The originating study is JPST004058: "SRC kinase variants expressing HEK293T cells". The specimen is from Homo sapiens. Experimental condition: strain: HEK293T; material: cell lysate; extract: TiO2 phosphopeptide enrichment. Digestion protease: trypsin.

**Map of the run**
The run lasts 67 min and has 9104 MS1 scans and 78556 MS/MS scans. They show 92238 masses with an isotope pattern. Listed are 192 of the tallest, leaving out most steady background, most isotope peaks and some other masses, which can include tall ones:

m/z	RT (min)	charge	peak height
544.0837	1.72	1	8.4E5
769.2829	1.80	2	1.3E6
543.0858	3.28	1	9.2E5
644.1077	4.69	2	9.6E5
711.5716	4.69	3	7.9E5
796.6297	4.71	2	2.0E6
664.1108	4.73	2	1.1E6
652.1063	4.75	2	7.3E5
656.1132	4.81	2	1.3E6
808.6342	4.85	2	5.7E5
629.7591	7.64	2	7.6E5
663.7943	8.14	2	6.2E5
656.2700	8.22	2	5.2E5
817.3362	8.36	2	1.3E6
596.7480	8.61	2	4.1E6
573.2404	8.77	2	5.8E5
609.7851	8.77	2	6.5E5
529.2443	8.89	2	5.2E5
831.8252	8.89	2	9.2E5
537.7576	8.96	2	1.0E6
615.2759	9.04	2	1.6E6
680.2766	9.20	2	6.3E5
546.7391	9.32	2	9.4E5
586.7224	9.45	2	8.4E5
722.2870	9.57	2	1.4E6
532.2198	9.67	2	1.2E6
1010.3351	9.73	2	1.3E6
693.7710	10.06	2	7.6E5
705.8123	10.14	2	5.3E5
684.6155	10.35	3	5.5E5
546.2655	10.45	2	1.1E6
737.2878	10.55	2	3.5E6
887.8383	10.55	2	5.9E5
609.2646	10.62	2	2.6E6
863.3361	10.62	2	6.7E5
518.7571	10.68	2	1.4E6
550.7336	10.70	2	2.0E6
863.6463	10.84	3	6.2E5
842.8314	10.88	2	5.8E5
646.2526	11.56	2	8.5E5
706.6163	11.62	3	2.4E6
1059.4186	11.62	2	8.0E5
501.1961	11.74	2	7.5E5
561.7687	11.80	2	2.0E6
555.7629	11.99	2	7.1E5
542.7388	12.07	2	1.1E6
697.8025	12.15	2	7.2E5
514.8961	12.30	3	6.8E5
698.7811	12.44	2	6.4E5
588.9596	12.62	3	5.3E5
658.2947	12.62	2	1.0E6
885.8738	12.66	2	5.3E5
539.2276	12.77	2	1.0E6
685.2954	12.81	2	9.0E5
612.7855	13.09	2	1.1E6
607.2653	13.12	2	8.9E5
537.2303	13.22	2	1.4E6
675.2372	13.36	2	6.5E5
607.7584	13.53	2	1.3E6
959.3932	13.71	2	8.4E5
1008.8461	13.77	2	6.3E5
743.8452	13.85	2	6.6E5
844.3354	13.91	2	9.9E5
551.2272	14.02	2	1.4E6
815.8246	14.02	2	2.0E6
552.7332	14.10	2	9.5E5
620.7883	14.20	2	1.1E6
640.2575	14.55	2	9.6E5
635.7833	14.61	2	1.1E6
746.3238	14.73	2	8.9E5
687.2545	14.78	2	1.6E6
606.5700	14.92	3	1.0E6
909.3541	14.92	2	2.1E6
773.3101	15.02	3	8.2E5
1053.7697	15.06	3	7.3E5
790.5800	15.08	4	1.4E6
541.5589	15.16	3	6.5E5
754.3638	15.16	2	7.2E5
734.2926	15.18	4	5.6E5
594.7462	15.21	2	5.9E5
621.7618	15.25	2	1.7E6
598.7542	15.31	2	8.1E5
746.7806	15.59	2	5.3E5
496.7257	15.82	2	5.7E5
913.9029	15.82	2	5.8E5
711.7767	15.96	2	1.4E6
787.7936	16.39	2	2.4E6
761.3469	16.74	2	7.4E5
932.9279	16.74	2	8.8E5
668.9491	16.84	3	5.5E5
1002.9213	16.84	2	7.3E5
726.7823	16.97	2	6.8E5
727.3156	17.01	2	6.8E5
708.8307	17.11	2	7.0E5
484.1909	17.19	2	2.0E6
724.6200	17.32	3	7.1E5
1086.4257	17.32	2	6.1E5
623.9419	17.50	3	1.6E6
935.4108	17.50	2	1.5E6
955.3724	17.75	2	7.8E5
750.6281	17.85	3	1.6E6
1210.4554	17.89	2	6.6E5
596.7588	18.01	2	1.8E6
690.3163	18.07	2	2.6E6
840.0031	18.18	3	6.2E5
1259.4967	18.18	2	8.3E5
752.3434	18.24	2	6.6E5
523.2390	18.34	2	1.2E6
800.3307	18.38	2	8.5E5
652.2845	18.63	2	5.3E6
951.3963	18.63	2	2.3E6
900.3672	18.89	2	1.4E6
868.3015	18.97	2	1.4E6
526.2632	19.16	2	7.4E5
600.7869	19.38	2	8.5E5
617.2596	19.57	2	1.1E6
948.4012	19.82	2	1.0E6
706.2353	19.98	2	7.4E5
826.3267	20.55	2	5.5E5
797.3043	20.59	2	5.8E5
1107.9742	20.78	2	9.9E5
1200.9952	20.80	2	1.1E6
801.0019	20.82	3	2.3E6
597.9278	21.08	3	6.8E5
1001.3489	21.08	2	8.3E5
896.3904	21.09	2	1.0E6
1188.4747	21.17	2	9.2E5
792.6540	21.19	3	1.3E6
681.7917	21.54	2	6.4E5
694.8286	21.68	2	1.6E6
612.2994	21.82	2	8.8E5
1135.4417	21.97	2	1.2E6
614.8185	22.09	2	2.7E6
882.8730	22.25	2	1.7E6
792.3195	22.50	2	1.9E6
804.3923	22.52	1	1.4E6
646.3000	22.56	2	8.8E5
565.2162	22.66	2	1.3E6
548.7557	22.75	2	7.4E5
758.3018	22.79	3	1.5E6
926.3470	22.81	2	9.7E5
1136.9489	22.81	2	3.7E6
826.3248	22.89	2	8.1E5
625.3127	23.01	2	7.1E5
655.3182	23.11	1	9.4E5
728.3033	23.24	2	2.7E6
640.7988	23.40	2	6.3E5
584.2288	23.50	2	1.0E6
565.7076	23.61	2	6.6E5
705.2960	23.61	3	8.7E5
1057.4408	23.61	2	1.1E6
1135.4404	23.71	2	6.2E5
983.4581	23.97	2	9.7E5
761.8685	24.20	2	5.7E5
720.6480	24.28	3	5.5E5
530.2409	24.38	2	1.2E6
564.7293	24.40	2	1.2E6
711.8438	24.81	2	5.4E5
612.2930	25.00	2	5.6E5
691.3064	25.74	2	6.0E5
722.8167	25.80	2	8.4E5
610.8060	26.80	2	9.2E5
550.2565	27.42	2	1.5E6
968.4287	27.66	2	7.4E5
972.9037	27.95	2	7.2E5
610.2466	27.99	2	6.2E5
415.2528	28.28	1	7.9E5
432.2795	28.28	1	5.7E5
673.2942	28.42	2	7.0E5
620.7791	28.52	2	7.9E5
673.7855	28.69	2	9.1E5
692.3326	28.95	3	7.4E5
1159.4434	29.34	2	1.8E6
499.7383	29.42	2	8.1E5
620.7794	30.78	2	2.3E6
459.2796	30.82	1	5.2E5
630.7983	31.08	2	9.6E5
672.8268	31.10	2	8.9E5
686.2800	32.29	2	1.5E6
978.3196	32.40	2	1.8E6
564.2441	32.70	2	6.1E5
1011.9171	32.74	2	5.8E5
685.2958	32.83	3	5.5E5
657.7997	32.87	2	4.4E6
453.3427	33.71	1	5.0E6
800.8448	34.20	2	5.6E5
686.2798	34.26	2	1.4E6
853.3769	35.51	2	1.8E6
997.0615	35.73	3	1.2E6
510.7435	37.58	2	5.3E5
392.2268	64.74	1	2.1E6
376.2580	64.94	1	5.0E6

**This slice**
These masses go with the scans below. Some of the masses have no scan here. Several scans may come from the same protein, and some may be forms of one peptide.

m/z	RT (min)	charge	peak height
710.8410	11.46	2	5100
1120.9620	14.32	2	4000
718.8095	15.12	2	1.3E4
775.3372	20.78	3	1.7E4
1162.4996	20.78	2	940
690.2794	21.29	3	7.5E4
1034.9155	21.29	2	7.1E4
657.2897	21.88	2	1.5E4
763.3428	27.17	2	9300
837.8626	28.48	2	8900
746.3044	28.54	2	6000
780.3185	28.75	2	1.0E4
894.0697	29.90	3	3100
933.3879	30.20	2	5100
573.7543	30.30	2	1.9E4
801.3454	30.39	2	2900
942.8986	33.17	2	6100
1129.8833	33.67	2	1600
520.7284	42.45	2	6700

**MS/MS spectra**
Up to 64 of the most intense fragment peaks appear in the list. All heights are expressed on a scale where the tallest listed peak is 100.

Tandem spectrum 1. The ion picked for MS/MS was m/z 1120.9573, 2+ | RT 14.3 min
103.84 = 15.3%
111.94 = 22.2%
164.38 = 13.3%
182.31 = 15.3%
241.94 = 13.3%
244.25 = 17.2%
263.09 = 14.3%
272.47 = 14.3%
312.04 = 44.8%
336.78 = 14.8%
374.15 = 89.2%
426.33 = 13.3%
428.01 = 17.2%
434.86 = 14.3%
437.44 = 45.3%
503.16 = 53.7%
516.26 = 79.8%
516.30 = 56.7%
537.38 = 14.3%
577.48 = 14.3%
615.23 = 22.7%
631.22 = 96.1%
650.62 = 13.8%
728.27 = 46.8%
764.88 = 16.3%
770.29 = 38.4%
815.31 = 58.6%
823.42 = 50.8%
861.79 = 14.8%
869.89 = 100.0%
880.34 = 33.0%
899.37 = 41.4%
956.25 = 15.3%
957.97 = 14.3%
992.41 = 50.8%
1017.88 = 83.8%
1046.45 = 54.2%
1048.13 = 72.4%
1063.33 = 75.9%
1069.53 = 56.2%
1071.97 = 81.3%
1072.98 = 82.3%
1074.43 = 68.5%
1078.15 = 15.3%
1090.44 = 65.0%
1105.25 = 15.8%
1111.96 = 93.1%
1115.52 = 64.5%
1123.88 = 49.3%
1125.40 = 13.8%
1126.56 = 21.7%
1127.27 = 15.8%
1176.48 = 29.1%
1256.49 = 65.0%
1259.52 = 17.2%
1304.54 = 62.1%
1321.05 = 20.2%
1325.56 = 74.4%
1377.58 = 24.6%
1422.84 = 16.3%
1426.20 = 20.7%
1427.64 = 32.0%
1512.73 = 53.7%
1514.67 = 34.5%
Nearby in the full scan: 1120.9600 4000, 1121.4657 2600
Annotation:
mz,ion
1325.56,y13
869.89,y17 2+
503.16,b4
631.22,b5
728.27,b6
815.31,b7
1074.43,b10
1069.53,y11-H3PO4
1512.73,y16-H3PO4
1071.97,parent-H3PO4 2+
1111.96,parent-H2O 2+
Call: EEEDQPSTSATQSS[Phospho]PAPGQSK (0.45); EEEDQPSTSATQSSPAPGQS[Phospho]K (0.25); EEEDQPSTSATQS[Phospho]SPAPGQSK (0.20)
The peaks do not settle the modification site.
Source protein: Histone acetyltransferase p300 (EP300, Q09472)

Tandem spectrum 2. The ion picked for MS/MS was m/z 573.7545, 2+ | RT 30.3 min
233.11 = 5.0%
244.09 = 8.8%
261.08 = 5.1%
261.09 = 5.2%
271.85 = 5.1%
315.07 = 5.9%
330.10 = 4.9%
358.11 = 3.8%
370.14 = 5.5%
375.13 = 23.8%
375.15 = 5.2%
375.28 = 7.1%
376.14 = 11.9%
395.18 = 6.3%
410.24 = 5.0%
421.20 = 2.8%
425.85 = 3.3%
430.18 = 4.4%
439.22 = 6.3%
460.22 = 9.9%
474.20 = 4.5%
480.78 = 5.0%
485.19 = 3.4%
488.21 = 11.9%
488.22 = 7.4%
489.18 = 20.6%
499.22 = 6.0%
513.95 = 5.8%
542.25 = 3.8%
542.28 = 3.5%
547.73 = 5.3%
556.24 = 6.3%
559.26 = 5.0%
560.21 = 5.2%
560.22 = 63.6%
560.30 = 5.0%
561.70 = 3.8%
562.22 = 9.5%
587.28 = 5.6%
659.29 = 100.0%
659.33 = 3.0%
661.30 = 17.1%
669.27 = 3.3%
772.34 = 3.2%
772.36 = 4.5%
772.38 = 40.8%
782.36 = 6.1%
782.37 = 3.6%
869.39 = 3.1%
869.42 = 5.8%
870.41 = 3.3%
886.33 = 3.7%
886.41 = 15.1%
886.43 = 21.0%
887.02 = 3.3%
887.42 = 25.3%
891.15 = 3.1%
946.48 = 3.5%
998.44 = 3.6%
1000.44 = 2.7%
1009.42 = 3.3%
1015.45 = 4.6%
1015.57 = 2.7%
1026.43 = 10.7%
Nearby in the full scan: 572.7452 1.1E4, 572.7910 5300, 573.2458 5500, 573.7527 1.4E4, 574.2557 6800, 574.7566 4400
Annotation:
mz,ion
489.18,y3
560.22,y4
659.29,y5
772.38,y6
886.41,y7
1015.45,y8
261.09,b2
375.13,b3
488.22,b4
587.28,b5
869.39,y7-NH3
998.44,y8-NH3
499.22,y8-H2O 2+
358.11,b3-NH3
460.22,a4
244.09,internal EN
Call: MENLVAY[Phospho]AR (0.99)
Source protein: Histone acetyltransferase p300 (EP300, Q09472)

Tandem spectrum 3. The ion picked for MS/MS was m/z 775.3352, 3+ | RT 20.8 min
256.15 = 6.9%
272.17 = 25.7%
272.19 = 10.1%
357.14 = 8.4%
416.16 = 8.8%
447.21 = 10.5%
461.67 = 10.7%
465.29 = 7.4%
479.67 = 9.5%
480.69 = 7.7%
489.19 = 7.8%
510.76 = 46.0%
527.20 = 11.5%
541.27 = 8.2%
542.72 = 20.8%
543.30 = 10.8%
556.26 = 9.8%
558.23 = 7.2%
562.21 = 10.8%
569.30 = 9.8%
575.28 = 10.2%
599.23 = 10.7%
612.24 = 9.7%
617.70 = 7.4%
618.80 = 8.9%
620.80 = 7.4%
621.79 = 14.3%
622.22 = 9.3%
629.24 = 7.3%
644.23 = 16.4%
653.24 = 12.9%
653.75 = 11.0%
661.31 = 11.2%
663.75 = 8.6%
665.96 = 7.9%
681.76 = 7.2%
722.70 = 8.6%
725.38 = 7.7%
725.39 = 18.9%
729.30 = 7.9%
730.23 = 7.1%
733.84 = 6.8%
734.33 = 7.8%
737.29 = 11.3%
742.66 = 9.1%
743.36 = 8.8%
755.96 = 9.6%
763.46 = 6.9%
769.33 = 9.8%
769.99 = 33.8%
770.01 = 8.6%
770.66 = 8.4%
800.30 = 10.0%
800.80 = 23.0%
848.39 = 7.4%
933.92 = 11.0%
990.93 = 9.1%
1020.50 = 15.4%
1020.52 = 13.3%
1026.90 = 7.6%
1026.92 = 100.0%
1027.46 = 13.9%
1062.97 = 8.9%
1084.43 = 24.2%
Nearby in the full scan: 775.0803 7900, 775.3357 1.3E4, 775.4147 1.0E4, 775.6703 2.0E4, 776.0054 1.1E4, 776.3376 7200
Annotation:
mz,ion
272.17,y2
729.30,y5
1084.43,y8
542.72,y8 2+
800.30,y12 2+
725.39,b6
620.80,b10 2+
733.84,b12 2+
1026.92,b16 2+
769.33,parent-H2O 3+
Call: VRKPEDPEEC[Carbamidomethyl]PEEVY[Phospho]DPR (0.90)
Source protein: PSME3-interacting protein (PSME3IP1, Q9GZU8)

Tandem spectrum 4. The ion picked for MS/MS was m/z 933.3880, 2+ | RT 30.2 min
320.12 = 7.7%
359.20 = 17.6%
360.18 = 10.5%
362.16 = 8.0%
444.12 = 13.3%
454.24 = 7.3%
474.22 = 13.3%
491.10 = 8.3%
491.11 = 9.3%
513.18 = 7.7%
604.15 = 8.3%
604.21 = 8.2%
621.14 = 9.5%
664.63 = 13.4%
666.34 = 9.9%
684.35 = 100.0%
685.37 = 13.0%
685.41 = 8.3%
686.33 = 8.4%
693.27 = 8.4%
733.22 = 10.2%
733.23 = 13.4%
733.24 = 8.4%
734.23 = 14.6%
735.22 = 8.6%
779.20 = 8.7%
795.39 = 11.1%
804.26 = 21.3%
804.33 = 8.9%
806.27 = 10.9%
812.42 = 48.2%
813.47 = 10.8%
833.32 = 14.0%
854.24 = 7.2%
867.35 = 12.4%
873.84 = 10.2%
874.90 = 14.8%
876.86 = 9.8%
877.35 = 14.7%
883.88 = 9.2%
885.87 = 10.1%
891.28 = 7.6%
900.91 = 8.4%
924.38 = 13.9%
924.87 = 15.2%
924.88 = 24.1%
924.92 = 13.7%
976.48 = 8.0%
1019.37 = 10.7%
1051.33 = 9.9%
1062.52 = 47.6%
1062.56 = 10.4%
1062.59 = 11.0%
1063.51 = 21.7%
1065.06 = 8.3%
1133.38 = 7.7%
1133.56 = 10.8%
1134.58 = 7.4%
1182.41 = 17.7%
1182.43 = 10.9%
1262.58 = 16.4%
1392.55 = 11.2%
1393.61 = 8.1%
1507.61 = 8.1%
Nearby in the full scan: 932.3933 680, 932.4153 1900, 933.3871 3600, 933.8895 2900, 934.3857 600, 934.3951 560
Annotation:
mz,ion
359.20,y3
474.22,y4
684.35,y6
812.42,y7
1062.52,y9
1133.56,y10
1262.58,y11
833.32,y13 2+
876.86,y14 2+
733.23,b5
804.26,b6
1182.41,b9
1392.55,b11
1507.61,b12
666.34,y6-H2O
795.39,y7-NH3
924.38,parent-H2O 2+
924.88,parent-NH3 2+
444.12,internal Y[Phospho]EA
491.10,internal SC[Carbamidomethyl]Y[Phospho]
604.15,internal C[Carbamidomethyl]Y[Phospho]EA
877.35,y14 2+ iso1
Call: ISC[Carbamidomethyl]Y[Phospho]EASYQPLDPDK (0.98)
Source protein: 6-phosphofructo-2-kinase/fructose-2,6-bisphosphatase 3 (PFKFB3, Q16875)

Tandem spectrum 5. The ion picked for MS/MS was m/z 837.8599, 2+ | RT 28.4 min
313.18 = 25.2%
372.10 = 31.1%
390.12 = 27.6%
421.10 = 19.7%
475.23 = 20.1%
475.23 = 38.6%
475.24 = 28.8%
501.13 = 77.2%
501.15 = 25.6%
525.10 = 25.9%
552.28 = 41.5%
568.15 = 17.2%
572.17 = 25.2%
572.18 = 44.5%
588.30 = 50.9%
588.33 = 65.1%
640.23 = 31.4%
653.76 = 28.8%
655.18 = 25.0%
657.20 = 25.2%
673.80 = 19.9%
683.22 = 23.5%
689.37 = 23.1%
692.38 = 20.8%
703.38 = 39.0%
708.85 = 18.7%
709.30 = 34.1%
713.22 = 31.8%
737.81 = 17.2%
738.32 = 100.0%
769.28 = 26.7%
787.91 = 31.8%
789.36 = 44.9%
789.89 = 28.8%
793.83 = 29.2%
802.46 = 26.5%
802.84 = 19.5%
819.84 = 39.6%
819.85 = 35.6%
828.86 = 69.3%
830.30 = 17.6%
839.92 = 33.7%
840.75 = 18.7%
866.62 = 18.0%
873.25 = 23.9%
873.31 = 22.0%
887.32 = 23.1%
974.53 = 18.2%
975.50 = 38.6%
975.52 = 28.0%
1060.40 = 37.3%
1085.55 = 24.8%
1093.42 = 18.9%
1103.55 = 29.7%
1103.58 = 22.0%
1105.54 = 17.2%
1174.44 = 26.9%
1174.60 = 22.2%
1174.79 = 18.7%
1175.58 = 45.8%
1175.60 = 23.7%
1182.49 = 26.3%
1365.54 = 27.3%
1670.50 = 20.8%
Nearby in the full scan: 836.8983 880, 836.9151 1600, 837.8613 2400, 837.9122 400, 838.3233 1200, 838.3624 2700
Annotation:
mz,ion
475.24,y3
588.33,y4
689.37,y5
802.46,y6
1103.55,y9
552.28,y9 2+
1174.60,y10
709.30,y11 2+
737.81,y12 2+
501.13,b4
572.18,b5
873.25,b8
1085.55,y9-H2O
793.83,y13-NH3 2+
1182.49,b11-H2O
828.86,parent-H2O 2+
1175.60,y10 iso1
Call: AEGY[Phospho]AEGDLTLYHR (0.99)
Source protein: pre-rRNA 2'-O-ribose RNA methyltransferase FTSJ3 (FTSJ3, Q8IY81)

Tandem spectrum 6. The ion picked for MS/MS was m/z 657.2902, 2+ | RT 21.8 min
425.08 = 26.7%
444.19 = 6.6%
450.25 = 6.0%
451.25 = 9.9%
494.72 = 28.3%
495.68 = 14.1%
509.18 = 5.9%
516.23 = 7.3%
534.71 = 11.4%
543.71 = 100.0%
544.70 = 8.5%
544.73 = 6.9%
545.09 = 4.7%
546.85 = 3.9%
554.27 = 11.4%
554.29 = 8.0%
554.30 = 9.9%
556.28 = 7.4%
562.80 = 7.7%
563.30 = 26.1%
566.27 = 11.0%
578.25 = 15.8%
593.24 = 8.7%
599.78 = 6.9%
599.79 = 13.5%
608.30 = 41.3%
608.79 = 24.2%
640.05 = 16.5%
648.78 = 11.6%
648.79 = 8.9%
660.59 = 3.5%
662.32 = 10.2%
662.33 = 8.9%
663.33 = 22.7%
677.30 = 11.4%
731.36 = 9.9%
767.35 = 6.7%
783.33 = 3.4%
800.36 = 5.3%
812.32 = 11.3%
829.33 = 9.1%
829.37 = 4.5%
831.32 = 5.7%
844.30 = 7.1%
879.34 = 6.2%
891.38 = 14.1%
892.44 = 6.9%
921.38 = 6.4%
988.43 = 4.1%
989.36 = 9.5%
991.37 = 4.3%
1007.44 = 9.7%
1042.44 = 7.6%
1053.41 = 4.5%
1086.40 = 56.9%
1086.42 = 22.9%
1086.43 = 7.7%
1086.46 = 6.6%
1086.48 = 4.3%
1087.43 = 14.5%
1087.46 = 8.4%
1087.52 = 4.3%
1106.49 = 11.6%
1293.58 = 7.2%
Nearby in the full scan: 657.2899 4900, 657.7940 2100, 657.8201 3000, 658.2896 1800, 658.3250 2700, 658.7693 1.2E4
Annotation:
mz,ion
450.25,y3
662.32,y5
829.33,y6
989.36,y7
1086.40,y8
543.71,y8 2+
593.24,y9 2+
731.36,y6-H3PO4
891.38,y7-H3PO4
988.43,y8-H3PO4
494.72,y8-H3PO4 2+
534.71,y8-H2O 2+
554.27,b5-H3PO4
608.30,parent-H3PO4 2+
648.78,parent-NH3 2+
Call: KVPC[Carbamidomethyl]S[Phospho]PDFQR (0.99)
Source protein: Very large A-kinase anchor protein (CRYBG3, Q68DQ2)

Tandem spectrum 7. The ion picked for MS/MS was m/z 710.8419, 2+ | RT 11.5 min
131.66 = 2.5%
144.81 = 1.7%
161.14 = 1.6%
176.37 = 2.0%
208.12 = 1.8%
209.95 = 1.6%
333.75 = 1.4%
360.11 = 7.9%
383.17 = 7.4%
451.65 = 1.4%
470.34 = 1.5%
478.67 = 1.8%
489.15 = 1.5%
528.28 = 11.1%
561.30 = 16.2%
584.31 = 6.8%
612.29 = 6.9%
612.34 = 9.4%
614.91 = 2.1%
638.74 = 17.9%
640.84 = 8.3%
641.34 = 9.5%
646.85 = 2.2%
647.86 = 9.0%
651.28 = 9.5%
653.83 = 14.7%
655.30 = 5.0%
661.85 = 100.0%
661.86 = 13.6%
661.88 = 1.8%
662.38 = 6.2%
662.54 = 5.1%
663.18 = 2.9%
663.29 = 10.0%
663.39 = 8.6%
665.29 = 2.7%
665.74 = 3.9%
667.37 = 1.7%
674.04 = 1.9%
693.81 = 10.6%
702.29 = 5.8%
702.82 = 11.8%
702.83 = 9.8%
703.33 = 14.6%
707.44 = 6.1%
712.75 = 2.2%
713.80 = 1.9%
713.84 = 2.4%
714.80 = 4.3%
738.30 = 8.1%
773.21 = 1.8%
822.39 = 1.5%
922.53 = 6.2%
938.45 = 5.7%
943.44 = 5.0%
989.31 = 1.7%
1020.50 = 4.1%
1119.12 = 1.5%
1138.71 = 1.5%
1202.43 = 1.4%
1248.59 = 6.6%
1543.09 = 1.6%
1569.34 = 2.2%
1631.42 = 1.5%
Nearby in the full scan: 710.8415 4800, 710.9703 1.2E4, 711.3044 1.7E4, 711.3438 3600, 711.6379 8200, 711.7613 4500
Annotation:
mz,ion
651.28,y5
738.30,y6
612.34,b6
661.85,parent-H3PO4 2+
Call: NSVTPLASPEPT[Phospho]K (0.75); NSVTPLAS[Phospho]PEPTK (0.10)
The peaks do not settle the modification site.
Source protein: 6-phosphofructo-2-kinase/fructose-2,6-bisphosphatase 3 (PFKFB3, Q16875)

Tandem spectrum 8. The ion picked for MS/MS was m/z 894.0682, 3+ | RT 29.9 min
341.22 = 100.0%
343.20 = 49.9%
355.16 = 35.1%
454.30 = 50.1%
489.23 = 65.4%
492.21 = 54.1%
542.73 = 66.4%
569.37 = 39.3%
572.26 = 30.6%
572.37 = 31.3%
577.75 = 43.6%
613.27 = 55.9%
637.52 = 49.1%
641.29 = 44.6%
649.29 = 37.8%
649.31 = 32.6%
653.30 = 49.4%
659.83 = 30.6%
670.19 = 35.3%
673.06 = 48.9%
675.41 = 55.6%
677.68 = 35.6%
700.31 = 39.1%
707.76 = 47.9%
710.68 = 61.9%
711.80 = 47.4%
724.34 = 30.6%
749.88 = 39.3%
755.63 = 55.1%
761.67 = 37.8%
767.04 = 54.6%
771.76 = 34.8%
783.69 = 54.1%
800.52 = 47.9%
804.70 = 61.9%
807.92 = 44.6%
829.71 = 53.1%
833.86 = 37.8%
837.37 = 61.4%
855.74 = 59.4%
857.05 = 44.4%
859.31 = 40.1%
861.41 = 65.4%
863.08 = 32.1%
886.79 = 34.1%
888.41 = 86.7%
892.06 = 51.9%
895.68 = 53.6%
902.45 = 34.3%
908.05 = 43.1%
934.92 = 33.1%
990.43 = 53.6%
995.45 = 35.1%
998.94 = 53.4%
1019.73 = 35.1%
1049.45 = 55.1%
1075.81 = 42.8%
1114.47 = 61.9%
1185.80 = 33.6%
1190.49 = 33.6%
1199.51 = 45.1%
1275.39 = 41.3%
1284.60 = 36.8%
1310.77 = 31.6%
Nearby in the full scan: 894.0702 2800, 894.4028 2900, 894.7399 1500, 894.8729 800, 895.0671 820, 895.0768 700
Annotation:
mz,ion
577.75,y10 2+
613.27,y11 2+
833.86,y15 2+
998.94,y18 2+
837.37,y23 3+
341.22,b4
454.30,b5
990.43,y18-NH3 2+
1190.49,y22-NH3 2+
861.41,parent-H3PO4 3+
888.41,parent-NH3 3+
Call: LGLGLDDESNNQQAAATQS[Phospho]PGDSRR (0.50); LGLGLDDESNNQQAAAT[Phospho]QSPGDSRR (0.20); LGLGLDDESNNQQAAATQSPGDS[Phospho]RR (0.10); LGLGLDDES[Phospho]NNQQAAATQSPGDSRR (0.05)
The peaks do not settle the modification site.
Source protein: Histone acetyltransferase p300 (EP300, Q09472)

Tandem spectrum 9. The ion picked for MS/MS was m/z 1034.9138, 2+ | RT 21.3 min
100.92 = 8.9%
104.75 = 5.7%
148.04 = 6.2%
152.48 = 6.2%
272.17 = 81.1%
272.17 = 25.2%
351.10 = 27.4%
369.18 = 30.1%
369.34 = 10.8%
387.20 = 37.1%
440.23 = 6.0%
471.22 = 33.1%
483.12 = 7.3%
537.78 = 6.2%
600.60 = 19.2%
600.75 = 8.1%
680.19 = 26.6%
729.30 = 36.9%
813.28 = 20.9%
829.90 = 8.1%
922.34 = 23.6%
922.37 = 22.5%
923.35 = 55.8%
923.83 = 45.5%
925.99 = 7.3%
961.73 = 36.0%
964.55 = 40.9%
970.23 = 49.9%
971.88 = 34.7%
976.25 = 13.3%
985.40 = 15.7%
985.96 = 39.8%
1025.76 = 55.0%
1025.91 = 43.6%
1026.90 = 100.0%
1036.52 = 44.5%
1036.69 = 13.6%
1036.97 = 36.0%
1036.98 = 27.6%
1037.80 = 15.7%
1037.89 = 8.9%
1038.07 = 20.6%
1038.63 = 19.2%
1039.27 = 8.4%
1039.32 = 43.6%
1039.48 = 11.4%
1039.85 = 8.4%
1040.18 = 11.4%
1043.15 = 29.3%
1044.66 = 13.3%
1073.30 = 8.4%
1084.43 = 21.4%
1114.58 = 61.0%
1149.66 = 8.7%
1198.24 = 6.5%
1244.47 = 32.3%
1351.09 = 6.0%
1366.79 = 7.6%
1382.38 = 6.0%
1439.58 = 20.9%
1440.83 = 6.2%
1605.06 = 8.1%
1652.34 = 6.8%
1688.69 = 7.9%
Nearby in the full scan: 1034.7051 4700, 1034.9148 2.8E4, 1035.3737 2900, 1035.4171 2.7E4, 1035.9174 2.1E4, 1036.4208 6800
Against scan 3, this peptide measures about 255.17 Da lighter. Shared peaks include that scan's y2, y5 and y8.
Annotation:
mz,ion
272.17,y2
387.20,y3
729.30,y5
1084.43,y8
1244.47,y9
922.34,y14 2+
985.40,b8
1439.58,b12
1025.91,parent-H2O 2+
Call: KPEDPEEC[Carbamidomethyl]PEEVY[Phospho]DPR (0.90)
Source protein: PSME3-interacting protein (PSME3IP1, Q9GZU8)

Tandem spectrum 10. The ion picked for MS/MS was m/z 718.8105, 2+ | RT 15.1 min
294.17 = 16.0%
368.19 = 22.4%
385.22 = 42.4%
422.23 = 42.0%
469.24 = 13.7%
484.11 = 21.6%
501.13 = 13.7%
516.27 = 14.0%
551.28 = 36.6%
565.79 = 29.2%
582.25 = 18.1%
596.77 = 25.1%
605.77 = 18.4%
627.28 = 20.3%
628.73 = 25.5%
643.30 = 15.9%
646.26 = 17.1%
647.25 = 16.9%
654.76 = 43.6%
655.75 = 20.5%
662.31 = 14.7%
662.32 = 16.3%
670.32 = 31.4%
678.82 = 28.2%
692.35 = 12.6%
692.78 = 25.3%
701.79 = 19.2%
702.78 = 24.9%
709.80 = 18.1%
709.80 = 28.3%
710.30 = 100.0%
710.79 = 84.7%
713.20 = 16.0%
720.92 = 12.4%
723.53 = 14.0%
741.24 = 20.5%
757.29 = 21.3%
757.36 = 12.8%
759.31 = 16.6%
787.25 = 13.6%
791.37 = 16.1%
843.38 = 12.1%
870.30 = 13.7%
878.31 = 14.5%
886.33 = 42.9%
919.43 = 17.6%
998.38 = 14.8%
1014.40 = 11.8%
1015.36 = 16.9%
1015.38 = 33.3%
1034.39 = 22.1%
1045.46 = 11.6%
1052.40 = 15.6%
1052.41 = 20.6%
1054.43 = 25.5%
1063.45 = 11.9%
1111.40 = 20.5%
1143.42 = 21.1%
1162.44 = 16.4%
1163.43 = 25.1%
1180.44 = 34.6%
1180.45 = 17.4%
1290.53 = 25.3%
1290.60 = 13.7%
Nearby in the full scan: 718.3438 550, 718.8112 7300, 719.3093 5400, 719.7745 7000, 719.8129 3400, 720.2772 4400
Annotation:
mz,ion
422.23,y3
551.28,y4
1052.40,y7
1180.45,y8
654.76,y9 2+
385.22,b3
757.29,b5
886.33,b6
1015.38,b7
1143.42,b8
662.31,y5-H2O
1034.39,y7-H2O
1162.44,y8-H2O
1163.43,y8-NH3
368.19,b3-NH3
709.80,parent-H2O 2+
710.30,parent-NH3 2+
Call: KQQEY[Phospho]EEQFK (0.99)
Source protein: PSME3-interacting protein (PSME3IP1, Q9GZU8)

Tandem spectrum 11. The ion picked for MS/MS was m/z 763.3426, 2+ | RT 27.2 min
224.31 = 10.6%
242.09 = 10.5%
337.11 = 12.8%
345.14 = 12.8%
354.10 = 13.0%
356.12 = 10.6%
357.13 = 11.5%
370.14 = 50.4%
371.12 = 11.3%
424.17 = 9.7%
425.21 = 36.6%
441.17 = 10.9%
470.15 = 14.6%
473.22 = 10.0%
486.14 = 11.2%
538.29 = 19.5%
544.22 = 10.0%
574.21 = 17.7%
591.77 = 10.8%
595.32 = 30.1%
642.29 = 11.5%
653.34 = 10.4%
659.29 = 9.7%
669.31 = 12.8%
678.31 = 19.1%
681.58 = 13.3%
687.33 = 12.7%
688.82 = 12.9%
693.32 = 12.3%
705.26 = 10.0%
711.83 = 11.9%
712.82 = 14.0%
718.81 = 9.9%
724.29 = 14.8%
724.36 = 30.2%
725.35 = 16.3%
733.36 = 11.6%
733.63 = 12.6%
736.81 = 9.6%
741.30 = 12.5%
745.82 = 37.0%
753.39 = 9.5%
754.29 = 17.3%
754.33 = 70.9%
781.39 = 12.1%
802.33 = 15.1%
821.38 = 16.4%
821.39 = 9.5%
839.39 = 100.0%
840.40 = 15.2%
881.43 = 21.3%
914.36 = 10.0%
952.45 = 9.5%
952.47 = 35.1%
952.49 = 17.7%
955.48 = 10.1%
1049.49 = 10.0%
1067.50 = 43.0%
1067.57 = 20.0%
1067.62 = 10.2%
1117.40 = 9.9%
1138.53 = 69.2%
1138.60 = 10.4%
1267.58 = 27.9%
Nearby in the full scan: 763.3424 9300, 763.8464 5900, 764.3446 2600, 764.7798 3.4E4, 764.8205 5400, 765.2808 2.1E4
Annotation:
mz,ion
425.21,y3
538.29,y4
595.32,y5
724.36,y6
839.39,y7
952.47,y8
1067.50,y9
1138.53,y10
1267.58,y11
574.21,b6
802.33,b8
821.38,y7-H2O
1049.49,y9-H2O
669.31,y12-NH3 2+
370.14,b4-H2O
371.12,b4-NH3
441.17,b5-H2O
754.33,parent-H2O 2+
345.14,internal GSEA
Call: NGSEADIDEGLYSR (0.99)
Source protein: Ubiquitin-like modifier-activating enzyme 1 (UBA1, P22314)

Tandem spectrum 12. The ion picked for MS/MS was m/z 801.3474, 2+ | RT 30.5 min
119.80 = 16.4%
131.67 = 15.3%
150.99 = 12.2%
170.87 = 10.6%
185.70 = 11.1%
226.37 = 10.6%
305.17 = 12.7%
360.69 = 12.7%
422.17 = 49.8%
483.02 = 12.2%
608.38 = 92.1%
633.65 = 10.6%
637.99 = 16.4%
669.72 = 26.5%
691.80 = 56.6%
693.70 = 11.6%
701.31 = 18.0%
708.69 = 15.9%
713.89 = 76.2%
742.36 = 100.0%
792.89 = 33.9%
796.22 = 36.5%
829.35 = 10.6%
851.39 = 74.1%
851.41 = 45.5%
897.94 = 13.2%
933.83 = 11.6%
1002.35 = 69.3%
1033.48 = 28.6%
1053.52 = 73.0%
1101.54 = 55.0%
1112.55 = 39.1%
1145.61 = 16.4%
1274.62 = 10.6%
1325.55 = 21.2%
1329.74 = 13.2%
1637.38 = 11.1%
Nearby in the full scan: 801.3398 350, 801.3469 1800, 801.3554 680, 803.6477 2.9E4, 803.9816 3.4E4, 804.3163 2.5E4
Annotation:
mz,ion
608.38,y5
851.41,y6
422.17,b4
1033.48,y8-H2O
691.80,y11-H2O 2+
Call: SNGYEEAY[Phospho]SVFKK (0.80); S[Phospho]NGYEEAYSVFKK (0.05)
The peaks do not settle the modification site.
Source protein: Platelet-activating factor acetylhydrolase IB subunit beta (PAFAH1B1, P43034)

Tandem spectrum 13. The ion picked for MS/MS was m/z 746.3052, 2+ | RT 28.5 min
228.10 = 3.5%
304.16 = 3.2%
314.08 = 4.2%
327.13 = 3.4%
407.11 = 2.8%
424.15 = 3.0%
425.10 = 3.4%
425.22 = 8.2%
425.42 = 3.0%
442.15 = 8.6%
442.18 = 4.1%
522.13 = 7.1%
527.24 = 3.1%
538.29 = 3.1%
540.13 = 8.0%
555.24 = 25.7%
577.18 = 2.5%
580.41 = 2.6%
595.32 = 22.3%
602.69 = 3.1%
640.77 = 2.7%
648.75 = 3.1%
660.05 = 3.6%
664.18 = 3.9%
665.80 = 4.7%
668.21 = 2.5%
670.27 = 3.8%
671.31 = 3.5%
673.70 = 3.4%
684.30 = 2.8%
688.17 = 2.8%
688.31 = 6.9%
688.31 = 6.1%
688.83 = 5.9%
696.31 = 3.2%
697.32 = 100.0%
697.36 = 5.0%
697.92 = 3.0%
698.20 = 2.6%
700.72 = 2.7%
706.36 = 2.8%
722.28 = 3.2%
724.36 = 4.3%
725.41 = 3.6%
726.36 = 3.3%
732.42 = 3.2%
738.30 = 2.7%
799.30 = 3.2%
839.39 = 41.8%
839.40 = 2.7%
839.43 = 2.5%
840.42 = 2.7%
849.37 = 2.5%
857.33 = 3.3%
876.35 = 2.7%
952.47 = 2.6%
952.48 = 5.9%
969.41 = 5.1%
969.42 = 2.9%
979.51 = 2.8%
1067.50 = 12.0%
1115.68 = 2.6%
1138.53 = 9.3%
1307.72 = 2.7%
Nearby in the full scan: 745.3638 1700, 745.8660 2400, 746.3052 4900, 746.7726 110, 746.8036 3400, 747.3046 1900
Compared with scan 11, this peptide measures about 34.07 Da lighter. Recurring here: that scan's y3, y4, y5, y6, y7, y8, y9 and y10. Moved by the same mass: that scan's b6 to 540.13 (b5 here).
Annotation:
mz,ion
425.22,y3
538.29,y4
595.32,y5
724.36,y6
839.39,y7
952.47,y8
1067.50,y9
1138.53,y10
425.10,b4
540.13,b5
706.36,y6-H2O
327.13,b4-H3PO4
442.15,b5-H3PO4
522.13,b5-H2O
555.24,b6-H3PO4
670.27,b7-H3PO4
799.30,b8-H3PO4
969.41,b10-H3PO4
697.32,parent-H3PO4 2+
Call: GS[Phospho]EADIDEGLYSR (0.99)
Source protein: Ubiquitin-like modifier-activating enzyme 1 (UBA1, P22314)

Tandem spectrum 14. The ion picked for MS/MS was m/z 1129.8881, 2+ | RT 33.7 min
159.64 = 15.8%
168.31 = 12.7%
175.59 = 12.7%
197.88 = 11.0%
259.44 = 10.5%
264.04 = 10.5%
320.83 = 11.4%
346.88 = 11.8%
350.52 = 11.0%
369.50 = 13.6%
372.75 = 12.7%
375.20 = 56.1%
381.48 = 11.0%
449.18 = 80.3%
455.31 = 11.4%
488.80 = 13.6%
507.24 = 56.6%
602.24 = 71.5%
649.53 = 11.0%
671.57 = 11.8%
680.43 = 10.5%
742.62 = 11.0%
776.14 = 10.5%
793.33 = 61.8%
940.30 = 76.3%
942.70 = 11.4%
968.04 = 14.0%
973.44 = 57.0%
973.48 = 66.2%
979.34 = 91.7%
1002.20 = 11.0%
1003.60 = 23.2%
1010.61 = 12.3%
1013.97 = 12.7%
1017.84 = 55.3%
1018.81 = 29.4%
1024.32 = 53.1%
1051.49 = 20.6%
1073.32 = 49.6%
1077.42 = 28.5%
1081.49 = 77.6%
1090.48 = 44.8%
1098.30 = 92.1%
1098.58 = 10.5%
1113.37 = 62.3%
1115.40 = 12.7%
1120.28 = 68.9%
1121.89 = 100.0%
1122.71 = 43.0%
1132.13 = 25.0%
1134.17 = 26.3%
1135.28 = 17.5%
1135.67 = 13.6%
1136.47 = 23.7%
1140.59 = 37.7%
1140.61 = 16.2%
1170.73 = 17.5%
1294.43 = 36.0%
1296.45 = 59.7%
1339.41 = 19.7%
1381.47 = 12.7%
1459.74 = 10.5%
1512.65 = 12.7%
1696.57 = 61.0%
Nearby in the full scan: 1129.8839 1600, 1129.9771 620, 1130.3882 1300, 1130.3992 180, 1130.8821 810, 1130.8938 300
Annotation:
mz,ion
375.20,y3
979.34,y14 2+
449.18,b3
1294.43,b9
Call: WDFDTQEEY[Phospho]S[Phospho]EYMNNK (0.35); WDFDTQEEY[Phospho]SEY[Phospho]MNNK (0.30); WDFDTQEEYS[Phospho]EY[Phospho]MNNK (0.20)
The peaks do not settle the modification site.
Source protein: Protein Red (IK, Q13123)

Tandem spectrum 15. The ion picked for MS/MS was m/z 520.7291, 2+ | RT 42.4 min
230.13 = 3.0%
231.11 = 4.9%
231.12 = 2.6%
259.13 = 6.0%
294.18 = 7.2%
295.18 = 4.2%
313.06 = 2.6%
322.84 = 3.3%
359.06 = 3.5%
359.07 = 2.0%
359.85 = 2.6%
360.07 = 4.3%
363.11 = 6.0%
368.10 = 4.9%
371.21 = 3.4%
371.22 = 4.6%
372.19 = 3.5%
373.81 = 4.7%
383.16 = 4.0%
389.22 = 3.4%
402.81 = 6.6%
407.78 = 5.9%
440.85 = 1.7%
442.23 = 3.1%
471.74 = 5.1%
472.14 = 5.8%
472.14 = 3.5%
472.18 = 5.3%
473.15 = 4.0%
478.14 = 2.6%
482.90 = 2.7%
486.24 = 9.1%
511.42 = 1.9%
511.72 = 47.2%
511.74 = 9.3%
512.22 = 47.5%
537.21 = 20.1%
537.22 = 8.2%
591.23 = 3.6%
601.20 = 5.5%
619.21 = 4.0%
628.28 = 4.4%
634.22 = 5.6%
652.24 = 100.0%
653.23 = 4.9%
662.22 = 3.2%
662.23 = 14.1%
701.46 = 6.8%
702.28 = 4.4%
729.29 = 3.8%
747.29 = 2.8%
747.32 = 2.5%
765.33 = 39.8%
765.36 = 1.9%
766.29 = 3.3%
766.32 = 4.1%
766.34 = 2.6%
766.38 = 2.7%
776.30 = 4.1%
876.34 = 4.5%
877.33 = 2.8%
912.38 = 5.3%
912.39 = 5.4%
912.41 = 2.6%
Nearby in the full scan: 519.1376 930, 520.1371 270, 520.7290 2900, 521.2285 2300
Annotation:
mz,ion
294.18,y2
537.21,y3
652.24,y4
765.33,y5
383.16,y5 2+
912.39,y6
389.22,b3
634.22,y4-H2O
747.32,y5-H2O
371.21,b3-H2O
372.19,b3-NH3
486.24,b4-H2O
876.34,b6-H2O
877.33,b6-NH3
471.74,parent-H3PO4 2+
511.72,parent-H2O 2+
512.22,parent-NH3 2+
359.07,internal DY[Phospho]
472.14,internal LDY[Phospho]
Call: QFLDY[Phospho]FK (0.99)
Source protein: Ubiquitin-like modifier-activating enzyme 1 (UBA1, P22314)

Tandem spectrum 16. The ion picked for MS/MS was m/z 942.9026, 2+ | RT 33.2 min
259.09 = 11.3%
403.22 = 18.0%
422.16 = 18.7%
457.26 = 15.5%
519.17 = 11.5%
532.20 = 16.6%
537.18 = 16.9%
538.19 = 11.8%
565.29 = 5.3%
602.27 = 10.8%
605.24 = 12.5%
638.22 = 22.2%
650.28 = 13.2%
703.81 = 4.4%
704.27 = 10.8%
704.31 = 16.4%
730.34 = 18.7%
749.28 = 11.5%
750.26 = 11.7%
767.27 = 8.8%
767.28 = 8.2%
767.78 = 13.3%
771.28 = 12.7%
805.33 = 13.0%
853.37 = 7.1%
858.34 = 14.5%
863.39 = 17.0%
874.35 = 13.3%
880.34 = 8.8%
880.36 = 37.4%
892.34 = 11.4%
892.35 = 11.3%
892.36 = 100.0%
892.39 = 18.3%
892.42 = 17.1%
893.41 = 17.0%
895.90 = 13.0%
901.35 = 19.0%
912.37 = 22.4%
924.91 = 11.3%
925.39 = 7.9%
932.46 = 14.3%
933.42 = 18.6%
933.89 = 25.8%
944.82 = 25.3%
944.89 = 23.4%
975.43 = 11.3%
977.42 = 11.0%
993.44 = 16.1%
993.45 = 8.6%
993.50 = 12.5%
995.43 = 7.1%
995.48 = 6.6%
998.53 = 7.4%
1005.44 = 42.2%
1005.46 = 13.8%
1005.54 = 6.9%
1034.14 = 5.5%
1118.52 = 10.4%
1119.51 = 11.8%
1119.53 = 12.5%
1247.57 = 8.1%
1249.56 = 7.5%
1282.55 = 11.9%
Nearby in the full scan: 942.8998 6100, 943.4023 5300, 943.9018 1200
Annotation:
mz,ion
704.27,y5
805.33,y6
892.36,y7
1005.44,y8
1118.52,y9
1247.57,y10
537.18,b4
638.22,b5
767.27,b6
880.36,b7
993.44,b8
1282.55,b11
874.35,y7-H2O
730.34,y12-H2O 2+
519.17,b4-H2O
975.43,b8-H2O
933.89,parent-H2O 2+
403.22,internal ISTT
457.26,internal TELI
1119.53,y9 iso1
Call: DYEETELISTTANY[Phospho]R (0.99)
Source protein: Protein Red (IK, Q13123)

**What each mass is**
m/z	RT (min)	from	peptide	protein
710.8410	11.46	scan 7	NSVTPLASPEPT[Phospho]K (site uncertain)	PFKFB3
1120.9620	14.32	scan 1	EEEDQPSTSATQSS[Phospho]PAPGQSK (site uncertain)	EP300
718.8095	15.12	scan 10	KQQEY[Phospho]EEQFK	PSME3IP1
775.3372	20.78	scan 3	VRKPEDPEEC[Carbamidomethyl]PEEVY[Phospho]DPR	PSME3IP1
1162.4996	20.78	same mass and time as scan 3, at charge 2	VRKPEDPEEC[Carbamidomethyl]PEEVY[Phospho]DPR	PSME3IP1
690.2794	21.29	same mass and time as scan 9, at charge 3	KPEDPEEC[Carbamidomethyl]PEEVY[Phospho]DPR	PSME3IP1
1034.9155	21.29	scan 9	KPEDPEEC[Carbamidomethyl]PEEVY[Phospho]DPR	PSME3IP1
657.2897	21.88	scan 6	KVPC[Carbamidomethyl]S[Phospho]PDFQR	CRYBG3
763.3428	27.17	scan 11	NGSEADIDEGLYSR	UBA1
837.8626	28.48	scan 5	AEGY[Phospho]AEGDLTLYHR	FTSJ3
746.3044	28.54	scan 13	GS[Phospho]EADIDEGLYSR	UBA1
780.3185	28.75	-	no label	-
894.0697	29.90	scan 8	LGLGLDDESNNQQAAATQS[Phospho]PGDSRR (site uncertain)	EP300
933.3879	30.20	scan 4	ISC[Carbamidomethyl]Y[Phospho]EASYQPLDPDK	PFKFB3
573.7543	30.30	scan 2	MENLVAY[Phospho]AR	EP300
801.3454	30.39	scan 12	SNGYEEAY[Phospho]SVFKK (site uncertain)	PAFAH1B1
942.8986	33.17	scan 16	DYEETELISTTANY[Phospho]R	IK
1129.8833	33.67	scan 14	WDFDTQEEY[Phospho]S[Phospho]EYMNNK (site uncertain)	IK
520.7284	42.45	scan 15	QFLDY[Phospho]FK	UBA1

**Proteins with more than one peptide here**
- Scans 1, 2 and 8: 3 peptides of Histone acetyltransferase p300 (EP300, Q09472). These scans cover residues 605-613, 1025-1045 and 1708-1732 of its 2414 residues.
- Scans 3, 9 and 10: 3 peptides of PSME3-interacting protein (PSME3IP1, Q9GZU8). These scans cover residues 35-52 and 65-74 of its 254 residues.
- Scans 4 and 7: 2 peptides of 6-phosphofructo-2-kinase/fructose-2,6-bisphosphatase 3 (PFKFB3, Q16875). These scans cover residues 191-205 and 460-472 of its 520 residues.
- Scans 11, 13 and 15: 3 peptides of Ubiquitin-like modifier-activating enzyme 1 (UBA1, P22314). These scans cover residues 44-57 and 974-980 of its 1058 residues.
- Scans 14 and 16: 2 peptides of Protein Red (IK, Q13123). These scans cover residues 113-127 and 481-496 of its 557 residues.